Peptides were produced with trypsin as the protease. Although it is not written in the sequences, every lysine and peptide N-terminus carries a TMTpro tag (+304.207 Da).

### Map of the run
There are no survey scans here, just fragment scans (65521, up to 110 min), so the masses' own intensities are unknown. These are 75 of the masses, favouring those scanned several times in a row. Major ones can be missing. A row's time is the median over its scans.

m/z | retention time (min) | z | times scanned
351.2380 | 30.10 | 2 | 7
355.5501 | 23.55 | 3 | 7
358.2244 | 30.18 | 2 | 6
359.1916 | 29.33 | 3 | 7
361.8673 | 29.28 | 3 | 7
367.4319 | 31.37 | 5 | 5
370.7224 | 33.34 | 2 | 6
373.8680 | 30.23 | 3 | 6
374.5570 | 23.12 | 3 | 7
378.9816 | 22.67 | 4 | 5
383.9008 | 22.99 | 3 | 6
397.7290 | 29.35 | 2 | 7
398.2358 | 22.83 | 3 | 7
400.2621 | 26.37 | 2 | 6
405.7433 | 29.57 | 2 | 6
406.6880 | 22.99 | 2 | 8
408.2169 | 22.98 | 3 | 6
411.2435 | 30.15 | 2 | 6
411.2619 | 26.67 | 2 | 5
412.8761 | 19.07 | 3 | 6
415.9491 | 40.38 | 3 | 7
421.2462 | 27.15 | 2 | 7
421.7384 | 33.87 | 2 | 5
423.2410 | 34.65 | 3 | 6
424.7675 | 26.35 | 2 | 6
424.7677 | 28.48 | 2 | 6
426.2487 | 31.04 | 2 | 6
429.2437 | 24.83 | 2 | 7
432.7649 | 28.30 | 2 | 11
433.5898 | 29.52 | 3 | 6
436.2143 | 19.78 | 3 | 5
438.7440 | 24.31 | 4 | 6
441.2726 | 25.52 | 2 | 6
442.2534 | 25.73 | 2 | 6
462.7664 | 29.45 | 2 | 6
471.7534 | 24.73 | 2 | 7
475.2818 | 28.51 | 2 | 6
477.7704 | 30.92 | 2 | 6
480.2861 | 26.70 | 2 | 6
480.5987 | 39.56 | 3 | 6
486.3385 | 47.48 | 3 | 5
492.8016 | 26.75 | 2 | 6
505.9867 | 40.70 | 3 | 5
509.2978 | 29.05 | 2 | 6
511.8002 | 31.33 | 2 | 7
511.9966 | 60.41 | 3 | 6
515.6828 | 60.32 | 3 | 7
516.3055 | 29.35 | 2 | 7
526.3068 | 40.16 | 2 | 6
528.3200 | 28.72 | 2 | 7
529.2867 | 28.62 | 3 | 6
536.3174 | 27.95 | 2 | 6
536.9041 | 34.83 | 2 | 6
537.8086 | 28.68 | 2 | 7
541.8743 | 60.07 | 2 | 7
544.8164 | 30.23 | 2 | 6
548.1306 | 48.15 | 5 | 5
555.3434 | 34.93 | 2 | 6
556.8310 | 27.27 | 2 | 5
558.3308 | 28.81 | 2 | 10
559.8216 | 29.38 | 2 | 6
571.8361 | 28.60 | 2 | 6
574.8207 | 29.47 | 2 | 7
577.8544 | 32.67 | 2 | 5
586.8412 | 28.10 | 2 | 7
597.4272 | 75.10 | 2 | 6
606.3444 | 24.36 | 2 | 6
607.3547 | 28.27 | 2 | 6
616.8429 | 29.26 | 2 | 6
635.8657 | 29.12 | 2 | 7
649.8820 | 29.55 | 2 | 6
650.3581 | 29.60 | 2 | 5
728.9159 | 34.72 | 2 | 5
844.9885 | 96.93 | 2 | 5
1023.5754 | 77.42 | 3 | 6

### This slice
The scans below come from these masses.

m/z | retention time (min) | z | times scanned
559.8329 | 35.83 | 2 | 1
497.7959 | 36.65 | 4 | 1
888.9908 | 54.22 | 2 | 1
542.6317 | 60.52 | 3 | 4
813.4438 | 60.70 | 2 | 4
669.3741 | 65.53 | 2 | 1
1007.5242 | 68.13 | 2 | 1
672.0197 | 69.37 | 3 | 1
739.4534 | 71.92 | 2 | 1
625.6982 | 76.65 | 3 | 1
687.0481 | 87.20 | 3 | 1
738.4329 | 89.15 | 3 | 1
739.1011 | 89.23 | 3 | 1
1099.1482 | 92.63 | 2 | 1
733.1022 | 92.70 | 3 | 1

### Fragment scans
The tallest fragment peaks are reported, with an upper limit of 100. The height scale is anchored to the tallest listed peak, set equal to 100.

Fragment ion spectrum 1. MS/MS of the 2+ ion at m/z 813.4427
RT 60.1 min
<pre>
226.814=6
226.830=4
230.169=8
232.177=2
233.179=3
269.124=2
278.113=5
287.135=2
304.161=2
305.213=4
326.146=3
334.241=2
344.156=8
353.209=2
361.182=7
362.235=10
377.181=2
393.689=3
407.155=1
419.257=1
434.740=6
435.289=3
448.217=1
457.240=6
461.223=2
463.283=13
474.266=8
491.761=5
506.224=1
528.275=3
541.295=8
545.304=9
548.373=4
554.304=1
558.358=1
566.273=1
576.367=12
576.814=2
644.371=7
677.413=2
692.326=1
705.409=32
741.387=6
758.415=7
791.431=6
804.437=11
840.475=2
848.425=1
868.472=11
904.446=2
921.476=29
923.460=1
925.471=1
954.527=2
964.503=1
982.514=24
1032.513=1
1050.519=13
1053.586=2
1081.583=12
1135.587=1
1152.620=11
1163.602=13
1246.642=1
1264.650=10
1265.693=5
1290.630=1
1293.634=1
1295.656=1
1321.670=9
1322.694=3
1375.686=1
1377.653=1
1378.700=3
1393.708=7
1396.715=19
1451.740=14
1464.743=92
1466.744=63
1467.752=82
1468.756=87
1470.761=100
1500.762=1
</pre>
What each peak is:
- b4, 705.409
- y8, 921.476
- b6, 982.514
- y9, 1050.519
- b2, 463.283
- y10, 1163.602
- b7, 1081.583
- b3, 576.367
- precursor-H2O^2, 804.437
- b8, 1152.620
- b5, 868.472
- y11, 1264.650
- b1, 362.235
- y5, 545.304
- y4, 474.266
- y3-NH3, 344.156
- y3, 361.182
- y7, 758.415
- y6, 644.371
- y4-NH3, 457.240
- y7-NH3, 741.387
- b9, 1265.693
- a3, 548.373
- intact tag, 305.213
- y5-NH3, 528.275
- a2, 435.289
- a4, 677.413
- a5, 840.475
- a7, 1053.586
- y8-NH3, 904.446
- y2-NH3, 287.135
- a1, 334.241
- y2, 304.161
- int YNV, 377.181
- int EYN, 407.155
- b3-H2O, 558.358
- int YNVA, 448.217
- int EYNV, 506.224
- y11-H2O, 1246.642
- b8-NH3, 1135.587
- y9-H2O, 1032.513
- b6-H2O, 964.503
Peptide call: GTIEYNVALGER, 99%

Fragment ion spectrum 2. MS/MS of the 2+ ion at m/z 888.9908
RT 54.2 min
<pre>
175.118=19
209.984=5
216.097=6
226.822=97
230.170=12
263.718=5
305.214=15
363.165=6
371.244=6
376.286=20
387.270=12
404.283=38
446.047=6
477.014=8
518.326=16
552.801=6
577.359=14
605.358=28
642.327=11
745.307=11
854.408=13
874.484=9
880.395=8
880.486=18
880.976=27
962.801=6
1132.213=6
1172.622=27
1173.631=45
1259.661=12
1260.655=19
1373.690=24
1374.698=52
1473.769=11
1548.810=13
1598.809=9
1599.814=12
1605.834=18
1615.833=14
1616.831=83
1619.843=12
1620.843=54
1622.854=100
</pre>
What each peak is:
- b1, 404.283
- b3, 605.358
- y12, 1172.622
- y14, 1373.690
- a1, 376.286
- y1, 175.118
- y13 13C, 1260.655
- precursor-NH3^2, 880.486
- b2, 518.326
- intact tag, 305.214
- a3, 577.359
- y13, 1259.661
- y3, 387.270
- y8, 874.484
Peptide call: VNSPGGSVTASEVIR, 90%

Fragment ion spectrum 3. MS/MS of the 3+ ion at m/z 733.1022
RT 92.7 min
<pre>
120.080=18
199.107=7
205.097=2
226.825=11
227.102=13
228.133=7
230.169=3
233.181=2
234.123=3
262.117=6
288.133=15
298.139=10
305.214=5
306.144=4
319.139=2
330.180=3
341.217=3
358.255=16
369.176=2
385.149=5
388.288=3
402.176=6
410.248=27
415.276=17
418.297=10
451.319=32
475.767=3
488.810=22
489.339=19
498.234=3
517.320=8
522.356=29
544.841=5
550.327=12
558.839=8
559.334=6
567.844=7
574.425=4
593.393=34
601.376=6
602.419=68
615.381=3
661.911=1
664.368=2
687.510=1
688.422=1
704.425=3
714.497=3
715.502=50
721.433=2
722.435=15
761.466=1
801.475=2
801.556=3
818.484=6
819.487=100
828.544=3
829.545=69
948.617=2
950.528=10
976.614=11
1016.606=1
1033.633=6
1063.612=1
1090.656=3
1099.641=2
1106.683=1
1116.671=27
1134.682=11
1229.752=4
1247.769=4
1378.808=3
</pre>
What each peak is:
- y5, 819.487
- b5, 829.545
- b3, 602.419
- b4, 715.502
- y3, 593.393
- y1, 451.319
- y2, 522.356
- b8-H2O, 1116.671
- y5^2, 410.248
- b2, 489.339
- imm(F), 120.080
- int FGT-H2O, 288.133
- y4, 722.435
- int PE, 227.102
- b6, 976.614
- b8, 1134.682
- y6, 950.528
- int PEA, 298.139
- b1, 418.297
- int PE-CO, 199.107
- int LN, 228.133
- int NF, 262.117
- b7, 1033.633
- intact tag, 305.214
- b9-H2O, 1229.752
- b9, 1247.769
- a3, 574.425
- int FGT, 306.144
- y6^2, 475.767
- y4-H2O, 704.425
- int ILN, 341.217
- a5, 801.556
- b10, 1378.808
- int NF-CO, 234.123
- int PEAA, 369.176
- int NFG, 319.139
- a6, 948.617
- int FG, 205.097
- y5-H2O, 801.475
- y7, 1063.612
- a4, 687.510
- a8, 1106.683
- b7-NH3, 1016.606
Peptide call: LAILNFGTLMPEAAK, 99%

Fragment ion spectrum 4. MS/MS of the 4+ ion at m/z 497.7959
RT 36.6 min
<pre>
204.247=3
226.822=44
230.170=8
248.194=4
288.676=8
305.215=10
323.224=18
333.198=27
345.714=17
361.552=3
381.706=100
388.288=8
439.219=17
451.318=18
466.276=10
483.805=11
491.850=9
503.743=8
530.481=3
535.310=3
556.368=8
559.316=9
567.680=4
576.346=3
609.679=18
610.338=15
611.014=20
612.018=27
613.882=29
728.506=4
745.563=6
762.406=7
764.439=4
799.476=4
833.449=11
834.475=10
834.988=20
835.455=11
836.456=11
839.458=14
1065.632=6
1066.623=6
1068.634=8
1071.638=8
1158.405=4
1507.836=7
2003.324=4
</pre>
What each peak is:
- b4^2, 381.706
- y5^2, 613.882
- y1, 451.318
- b5^2, 439.219
- intact tag, 305.215
- y3^2, 491.850
- b2-NH3, 559.316
- b6^2, 503.743
- y4^2, 556.368
- b2^2, 288.676
- b4, 762.406
- y8^2, 764.439
- b2, 576.346
Peptide call: RDAN(deam)DEVKK, 99%

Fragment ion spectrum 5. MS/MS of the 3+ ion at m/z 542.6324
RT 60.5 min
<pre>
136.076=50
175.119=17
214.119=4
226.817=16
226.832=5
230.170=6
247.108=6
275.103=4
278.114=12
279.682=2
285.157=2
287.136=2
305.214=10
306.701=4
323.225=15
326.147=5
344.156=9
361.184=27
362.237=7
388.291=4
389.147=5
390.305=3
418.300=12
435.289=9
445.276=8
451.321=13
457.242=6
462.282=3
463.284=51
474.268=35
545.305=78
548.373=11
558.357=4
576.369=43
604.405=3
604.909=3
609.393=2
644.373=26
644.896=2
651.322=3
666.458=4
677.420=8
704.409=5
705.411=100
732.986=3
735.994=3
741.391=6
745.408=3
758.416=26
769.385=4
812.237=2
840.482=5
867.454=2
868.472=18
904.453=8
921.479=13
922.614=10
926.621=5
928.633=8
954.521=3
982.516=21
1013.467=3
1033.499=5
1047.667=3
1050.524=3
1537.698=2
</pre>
Same neutral mass as scan 1, in a different charge state and at about the same time. The peaks in common include that scan's b6, y3, y4, y5, y6, y7, y8 and y9.
What each peak is:
- b4, 705.411
- y5, 545.305
- b2, 463.284
- imm(Y), 136.076
- b3, 576.369
- y4, 474.268
- y3, 361.184
- y7, 758.416
- y6, 644.373
- b6, 982.516
- b5, 868.472
- y1, 175.119
- y8, 921.479
- int YN, 278.114
- a3, 548.373
- intact tag, 305.214
- y3-NH3, 344.156
- a2, 435.289
- y8-NH3, 904.453
- a4, 677.420
- b2-H2O, 445.276
- b1, 362.237
- y7-NH3, 741.391
- y4-NH3, 457.242
- a5, 840.482
- y9-NH3, 1033.499
- b3-H2O, 558.357
- int NV, 214.119
- y9, 1050.524
- a6, 954.521
- y2-NH3, 287.136
- int NVA, 285.157
Peptide call: GTIEYNVALGER, 99%

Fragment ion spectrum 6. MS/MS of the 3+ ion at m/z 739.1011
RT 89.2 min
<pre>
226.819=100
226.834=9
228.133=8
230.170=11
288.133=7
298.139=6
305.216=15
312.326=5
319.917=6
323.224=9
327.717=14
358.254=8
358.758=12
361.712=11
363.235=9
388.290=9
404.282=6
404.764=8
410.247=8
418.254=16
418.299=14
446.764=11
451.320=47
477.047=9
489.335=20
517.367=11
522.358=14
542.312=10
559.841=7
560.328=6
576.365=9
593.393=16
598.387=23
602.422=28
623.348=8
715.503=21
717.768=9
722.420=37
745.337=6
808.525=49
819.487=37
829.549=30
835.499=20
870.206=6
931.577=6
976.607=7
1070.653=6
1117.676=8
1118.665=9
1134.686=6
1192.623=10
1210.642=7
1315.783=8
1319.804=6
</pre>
What each peak is:
- y1, 451.320
- y5, 819.487
- b5, 829.549
- b3, 602.422
- b4, 715.503
- b2, 489.335
- y3, 593.393
- intact tag, 305.216
- y2, 522.358
- b1, 418.299
- y3-NH3, 576.365
- y5^2, 410.247
- b6, 976.607
- int PEA, 298.139
- b8, 1134.686
Peptide call: LAILNFGTLM(ox)PEAAK with an M+2 precursor, 99%

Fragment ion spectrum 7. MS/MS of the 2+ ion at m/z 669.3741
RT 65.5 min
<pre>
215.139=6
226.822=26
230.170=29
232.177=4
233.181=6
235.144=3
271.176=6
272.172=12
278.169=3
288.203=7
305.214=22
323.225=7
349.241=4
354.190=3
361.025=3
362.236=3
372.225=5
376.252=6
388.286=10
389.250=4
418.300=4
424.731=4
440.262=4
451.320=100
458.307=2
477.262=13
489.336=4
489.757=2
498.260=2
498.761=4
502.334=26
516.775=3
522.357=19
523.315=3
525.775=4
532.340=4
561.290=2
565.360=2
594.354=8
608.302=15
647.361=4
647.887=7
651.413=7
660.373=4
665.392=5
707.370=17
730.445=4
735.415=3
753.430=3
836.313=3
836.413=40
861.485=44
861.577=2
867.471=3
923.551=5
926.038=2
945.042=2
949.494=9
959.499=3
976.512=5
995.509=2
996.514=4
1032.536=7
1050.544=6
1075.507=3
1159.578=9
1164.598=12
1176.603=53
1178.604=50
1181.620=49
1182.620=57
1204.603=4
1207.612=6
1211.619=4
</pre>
What each peak is:
- y7, 861.485
- b5, 836.413
- y4, 502.334
- intact tag, 305.214
- b4, 707.370
- b3, 608.302
- b2, 477.262
- b6, 949.494
- y2, 288.203
- b7-H2O, 1032.536
- y2-NH3, 271.176
- b7, 1050.544
- y3-NH3, 372.225
- y8, 976.512
- y3, 389.250
- precursor-H2O^2, 660.373
- y6, 730.445
- b1, 362.236
Peptide call: GDMVEITIR, 99%

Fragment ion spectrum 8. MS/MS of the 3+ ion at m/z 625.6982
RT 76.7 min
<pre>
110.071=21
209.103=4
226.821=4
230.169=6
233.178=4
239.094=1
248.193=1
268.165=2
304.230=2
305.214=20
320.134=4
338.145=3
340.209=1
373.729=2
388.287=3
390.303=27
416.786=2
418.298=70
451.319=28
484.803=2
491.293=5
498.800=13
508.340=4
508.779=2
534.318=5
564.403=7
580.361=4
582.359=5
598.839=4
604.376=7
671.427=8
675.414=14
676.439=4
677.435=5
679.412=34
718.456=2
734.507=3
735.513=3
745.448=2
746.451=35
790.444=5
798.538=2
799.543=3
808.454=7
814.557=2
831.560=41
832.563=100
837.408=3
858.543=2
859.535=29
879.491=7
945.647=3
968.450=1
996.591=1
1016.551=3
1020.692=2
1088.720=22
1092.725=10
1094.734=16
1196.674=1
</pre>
What each peak is:
- b4, 746.451
- y3, 679.412
- b5, 859.535
- y1, 451.319
- imm(H), 110.071
- intact tag, 305.214
- b3, 675.414
- b6^2, 498.800
- b2, 604.376
- y5, 879.491
- y4, 808.454
- b1, 491.293
- y2, 582.359
- b7^2, 534.318
- y4-H2O, 790.444
- b8^2, 598.839
- int HAE-H2O, 320.134
- int HAE, 338.145
- y6, 1016.551
- y6^2, 508.779
- a4, 718.456
- y3^2, 340.209
- b6, 996.591
- b8, 1196.674
Peptide call: WLAAIHAEPMK, 99%

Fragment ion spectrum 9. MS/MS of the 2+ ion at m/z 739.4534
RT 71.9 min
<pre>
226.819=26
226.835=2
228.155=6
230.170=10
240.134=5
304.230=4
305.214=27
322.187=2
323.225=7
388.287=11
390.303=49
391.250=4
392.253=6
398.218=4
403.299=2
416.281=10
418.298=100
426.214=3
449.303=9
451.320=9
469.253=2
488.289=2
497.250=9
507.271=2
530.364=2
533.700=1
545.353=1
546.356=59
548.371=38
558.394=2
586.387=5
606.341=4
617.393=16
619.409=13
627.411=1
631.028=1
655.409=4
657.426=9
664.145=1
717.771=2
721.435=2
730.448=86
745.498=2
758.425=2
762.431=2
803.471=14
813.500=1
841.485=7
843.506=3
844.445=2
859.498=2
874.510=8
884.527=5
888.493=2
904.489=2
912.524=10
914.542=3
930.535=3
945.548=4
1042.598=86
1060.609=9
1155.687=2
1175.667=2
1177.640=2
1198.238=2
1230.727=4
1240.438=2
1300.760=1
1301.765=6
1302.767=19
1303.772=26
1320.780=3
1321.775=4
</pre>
What each peak is:
- b1, 418.298
- y7-H2O, 1042.598
- precursor-H2O^2, 730.448
- a1, 390.303
- y2, 548.371
- intact tag, 305.214
- y3, 619.409
- b6-H2O, 912.524
- y1, 451.320
- y7, 1060.609
- y5-H2O, 874.510
- b5-H2O, 841.485
- b3, 586.387
- y6-H2O, 945.548
- b4-H2O, 655.409
- b6, 930.535
- b5, 859.498
- y2-H2O, 530.364
- a3, 558.394
Peptide call: IPASWAPK, 95%

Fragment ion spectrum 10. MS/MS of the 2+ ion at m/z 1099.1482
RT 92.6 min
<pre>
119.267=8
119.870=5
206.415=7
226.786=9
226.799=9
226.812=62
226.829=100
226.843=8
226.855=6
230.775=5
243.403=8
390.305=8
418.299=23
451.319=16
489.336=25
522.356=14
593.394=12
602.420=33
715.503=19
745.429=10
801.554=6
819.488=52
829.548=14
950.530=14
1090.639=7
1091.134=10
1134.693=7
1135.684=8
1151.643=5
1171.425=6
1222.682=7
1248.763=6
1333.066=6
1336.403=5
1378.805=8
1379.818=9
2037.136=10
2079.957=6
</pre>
The same neutral mass as scan 3, at another charge and at about the same time. The peaks in common include that scan's b5, b8, b10, y1, y2, y3, y5 and y6.
What each peak is:
- y5, 819.488
- b3, 602.420
- b2, 489.336
- b1, 418.299
- b4, 715.503
- y1, 451.319
- b5, 829.548
- y6, 950.530
- y2, 522.356
- y3, 593.394
- precursor-NH3^2 13C, 1091.134
- b10 13C, 1379.818
- a1, 390.305
- b10, 1378.805
- b8, 1134.693
- precursor-NH3^2, 1090.639
- a5, 801.554
Peptide call: LAILNFGTLMPEAAK, 99%

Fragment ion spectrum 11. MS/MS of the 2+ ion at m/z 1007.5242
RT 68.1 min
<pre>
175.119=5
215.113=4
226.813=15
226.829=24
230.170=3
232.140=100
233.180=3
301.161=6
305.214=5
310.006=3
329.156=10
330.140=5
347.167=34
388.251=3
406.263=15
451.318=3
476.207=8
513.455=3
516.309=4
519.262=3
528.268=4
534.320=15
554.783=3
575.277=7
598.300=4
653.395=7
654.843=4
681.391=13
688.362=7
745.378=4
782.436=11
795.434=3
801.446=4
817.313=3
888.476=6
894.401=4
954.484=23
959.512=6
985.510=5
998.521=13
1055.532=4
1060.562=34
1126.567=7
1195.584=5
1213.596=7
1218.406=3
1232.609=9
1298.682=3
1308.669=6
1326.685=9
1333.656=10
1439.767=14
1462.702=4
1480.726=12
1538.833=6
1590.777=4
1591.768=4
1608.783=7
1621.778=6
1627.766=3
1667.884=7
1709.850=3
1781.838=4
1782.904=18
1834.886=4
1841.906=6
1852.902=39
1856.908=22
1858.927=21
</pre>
What each peak is:
- y2, 232.140
- y10, 1060.562
- y3, 347.167
- b6, 954.484
- b14, 1782.904
- b1, 406.263
- b2, 534.320
- b11, 1439.767
- precursor-H2O^2, 998.521
- b3, 681.391
- y14, 1480.726
- b4, 782.436
- y13, 1333.656
- y3-H2O, 329.156
- b10, 1326.685
- y12, 1232.609
- y4, 476.207
- a3, 653.395
- b9, 1213.596
- b13, 1667.884
- y6, 688.362
- y5, 575.277
- b8, 1126.567
- y15, 1608.783
- b10-H2O, 1308.669
- y8, 888.476
- b12, 1538.833
- y9, 959.512
- y1, 175.119
- y3-NH3, 330.140
- intact tag, 305.214
- b9-H2O, 1195.584
- y15-NH3, 1591.768
- y15-H2O, 1590.777
- b2-H2O, 516.309
- y2-NH3, 215.113
- b7, 1055.532
- y7, 801.446
- a10, 1298.682
Peptide call: TQFTGDTASLLVEN(deam)GR, 99%

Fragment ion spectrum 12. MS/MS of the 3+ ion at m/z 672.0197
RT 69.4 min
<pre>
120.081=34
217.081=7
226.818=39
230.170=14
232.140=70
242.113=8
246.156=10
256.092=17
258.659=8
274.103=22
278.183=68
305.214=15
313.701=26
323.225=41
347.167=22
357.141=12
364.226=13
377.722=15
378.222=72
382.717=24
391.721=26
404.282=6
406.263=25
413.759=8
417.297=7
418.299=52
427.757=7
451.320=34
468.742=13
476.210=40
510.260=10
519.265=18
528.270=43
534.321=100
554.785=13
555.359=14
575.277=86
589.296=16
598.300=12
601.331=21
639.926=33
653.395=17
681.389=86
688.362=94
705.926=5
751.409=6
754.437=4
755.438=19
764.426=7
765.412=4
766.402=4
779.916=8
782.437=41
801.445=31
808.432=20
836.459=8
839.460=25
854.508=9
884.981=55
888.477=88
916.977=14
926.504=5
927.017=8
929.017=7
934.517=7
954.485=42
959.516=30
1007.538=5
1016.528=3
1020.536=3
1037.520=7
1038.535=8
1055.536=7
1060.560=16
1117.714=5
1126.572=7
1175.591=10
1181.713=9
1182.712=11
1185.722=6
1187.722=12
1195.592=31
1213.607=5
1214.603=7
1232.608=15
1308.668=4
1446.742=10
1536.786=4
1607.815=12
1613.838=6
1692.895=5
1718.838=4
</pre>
The same neutral mass as scan 11, at another charge. The peaks in common include that scan's y4, y5, y6, y7, y8, y9, y10 and y12.
What each peak is:
- b2, 534.321
- y6, 688.362
- y8, 888.477
- y5, 575.277
- b3, 681.389
- y2, 232.140
- b6, 954.485
- b4, 782.437
- y4, 476.210
- imm(F), 120.081
- y7, 801.445
- b9-H2O, 1195.592
- y9, 959.516
- b1, 406.263
- b5, 839.460
- int TGD, 274.103
- y3, 347.167
- int TGD-H2O, 256.092
- a3, 653.395
- y10, 1060.560
- y12, 1232.608
- intact tag, 305.214
- y11, 1175.591
- int DT, 217.081
- b7-H2O, 1037.520
- b7, 1055.536
- b8, 1126.572
- y12-H2O, 1214.603
- b4-H2O, 764.426
- b9, 1213.607
- a4, 754.437
- b4-NH3, 765.412
- b10-H2O, 1308.668
Peptide call: TQFTGDTASLLVEN(deam)GR, 99%

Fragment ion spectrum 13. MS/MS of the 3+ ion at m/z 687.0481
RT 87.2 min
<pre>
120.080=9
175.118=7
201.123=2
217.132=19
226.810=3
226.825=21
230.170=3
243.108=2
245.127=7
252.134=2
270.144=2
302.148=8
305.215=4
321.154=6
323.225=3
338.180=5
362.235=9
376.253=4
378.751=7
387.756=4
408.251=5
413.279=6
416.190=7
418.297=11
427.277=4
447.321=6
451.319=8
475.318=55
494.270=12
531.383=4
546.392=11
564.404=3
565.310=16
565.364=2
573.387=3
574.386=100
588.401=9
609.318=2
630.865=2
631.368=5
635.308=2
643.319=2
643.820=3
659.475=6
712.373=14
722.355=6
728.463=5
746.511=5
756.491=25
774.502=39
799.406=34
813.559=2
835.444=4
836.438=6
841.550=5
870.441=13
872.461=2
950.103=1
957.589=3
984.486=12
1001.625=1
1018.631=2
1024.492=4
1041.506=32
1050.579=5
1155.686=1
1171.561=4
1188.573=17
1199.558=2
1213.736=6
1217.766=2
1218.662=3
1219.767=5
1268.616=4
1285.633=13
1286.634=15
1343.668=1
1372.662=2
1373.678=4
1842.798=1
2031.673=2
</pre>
What each peak is:
- b3, 574.386
- b2, 475.318
- b5, 774.502
- y7, 799.406
- y10, 1041.506
- b5-H2O, 756.491
- int PF-CO, 217.132
- y11, 1188.573
- y5, 565.310
- y12 13C, 1286.634
- y6, 712.373
- y8, 870.441
- y12, 1285.633
- y9, 984.486
- y4, 494.270
- a3, 546.392
- imm(F), 120.080
- b1, 362.235
- int PFG, 302.148
- y1, 175.118
- int PF, 245.127
- int PFGN, 416.190
- y2-NH3, 321.154
- a2, 447.321
- y2, 338.180
- a5, 746.511
- y10-NH3, 1024.492
- intact tag, 305.215
- y12-NH3, 1268.616
- y11-NH3, 1171.561
- y12^2 13C, 643.820
- int LS, 201.123
- y12^2, 643.319
- int GNA, 243.108
- y13, 1372.662
- b7, 1018.631
Peptide call: GLVLSPFGNASFAGVYR, 99%

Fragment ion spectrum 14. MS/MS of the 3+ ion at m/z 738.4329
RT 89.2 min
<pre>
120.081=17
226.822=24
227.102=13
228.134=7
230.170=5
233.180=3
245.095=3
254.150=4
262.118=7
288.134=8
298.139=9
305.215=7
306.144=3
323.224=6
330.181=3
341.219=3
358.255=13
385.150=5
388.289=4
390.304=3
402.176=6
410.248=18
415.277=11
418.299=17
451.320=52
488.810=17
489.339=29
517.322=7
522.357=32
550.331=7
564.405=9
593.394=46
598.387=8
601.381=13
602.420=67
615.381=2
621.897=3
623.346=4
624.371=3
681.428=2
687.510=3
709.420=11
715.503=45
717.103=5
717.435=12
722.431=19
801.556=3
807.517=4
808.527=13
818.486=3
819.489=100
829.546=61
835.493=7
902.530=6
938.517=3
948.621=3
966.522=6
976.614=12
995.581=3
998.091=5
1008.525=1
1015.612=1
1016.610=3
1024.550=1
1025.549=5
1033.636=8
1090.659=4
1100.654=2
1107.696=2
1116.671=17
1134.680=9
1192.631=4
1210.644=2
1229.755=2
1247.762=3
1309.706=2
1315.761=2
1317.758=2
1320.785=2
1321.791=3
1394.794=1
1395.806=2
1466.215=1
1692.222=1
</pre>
Relative to scan 3, the neutral mass is about 15.99 Da heavier. Shared peaks include that scan's b8, b9, y1, y2, y3, y4, y5 and y5^2. Shifted by that mass: scan 3's b10 to 1394.794, y6 to 966.522.
What each peak is:
- y5, 819.489
- b3, 602.420
- b5, 829.546
- y1, 451.320
- y3, 593.394
- b4, 715.503
- y2, 522.357
- b2, 489.339
- y4, 722.431
- y5^2, 410.248
- b8-H2O, 1116.671
- b1, 418.299
- imm(F), 120.081
- int PE, 227.102
- b6, 976.614
- precursor-CH4SO^3 13C, 717.435
- b8, 1134.680
- int PEA, 298.139
- int FGT-H2O, 288.134
- b7, 1033.636
- int LN, 228.134
- int NF, 262.118
- intact tag, 305.215
- y6, 966.522
- y6-CH4SO, 902.530
- precursor-CH4SO^3, 717.103
- int M(ox)P, 245.095
- a1, 390.304
- int ILN, 341.219
- b7-NH3, 1016.610
- int FGT, 306.144
- a6, 948.621
- a5, 801.556
- b9, 1247.762
- a4, 687.510
- b9-H2O, 1229.755
- b10 13C, 1395.806
- b10, 1394.794
- y7-CH4SO, 1015.612
Peptide call: LAILNFGTLM(ox)PEAAK, 99%

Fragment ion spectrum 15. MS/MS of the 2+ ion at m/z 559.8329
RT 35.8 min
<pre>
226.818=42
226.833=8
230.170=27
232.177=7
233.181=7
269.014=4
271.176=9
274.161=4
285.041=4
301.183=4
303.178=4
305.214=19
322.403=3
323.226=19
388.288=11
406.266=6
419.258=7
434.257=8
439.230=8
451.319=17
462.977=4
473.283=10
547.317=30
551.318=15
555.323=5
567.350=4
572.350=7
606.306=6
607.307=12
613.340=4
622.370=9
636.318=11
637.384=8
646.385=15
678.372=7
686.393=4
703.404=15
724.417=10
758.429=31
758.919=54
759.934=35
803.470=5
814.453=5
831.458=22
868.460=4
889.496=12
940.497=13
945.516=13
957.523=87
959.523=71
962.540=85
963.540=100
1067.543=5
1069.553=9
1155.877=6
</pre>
What each peak is:
- b2, 547.317
- b5, 831.458
- intact tag, 305.214
- b4, 703.404
- precursor-NH3^2, 551.318
- b3, 646.385
- y4, 473.283
- y2-NH3, 271.176
- b1, 419.258
- y5, 572.350
- a5, 803.470
- y5-NH3, 555.323
Peptide call: NQVGQLR, 98%

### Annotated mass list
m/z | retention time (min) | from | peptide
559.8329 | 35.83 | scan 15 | NQVGQLR
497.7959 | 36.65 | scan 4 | RDAN(deam)DEVKK
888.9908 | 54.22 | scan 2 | VNSPGGSVTASEVIR
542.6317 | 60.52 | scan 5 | GTIEYNVALGER
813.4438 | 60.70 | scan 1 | GTIEYNVALGER
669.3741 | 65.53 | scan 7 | GDMVEITIR
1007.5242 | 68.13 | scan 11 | TQFTGDTASLLVEN(deam)GR
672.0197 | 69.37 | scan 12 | TQFTGDTASLLVEN(deam)GR
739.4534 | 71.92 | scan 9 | IPASWAPK
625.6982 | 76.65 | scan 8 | WLAAIHAEPMK
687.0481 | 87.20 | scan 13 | GLVLSPFGNASFAGVYR
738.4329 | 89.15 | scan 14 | LAILNFGTLM(ox)PEAAK
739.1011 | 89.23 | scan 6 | LAILNFGTLM(ox)PEAAK with an M+2 precursor
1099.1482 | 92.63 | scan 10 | LAILNFGTLMPEAAK
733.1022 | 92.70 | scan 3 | LAILNFGTLMPEAAK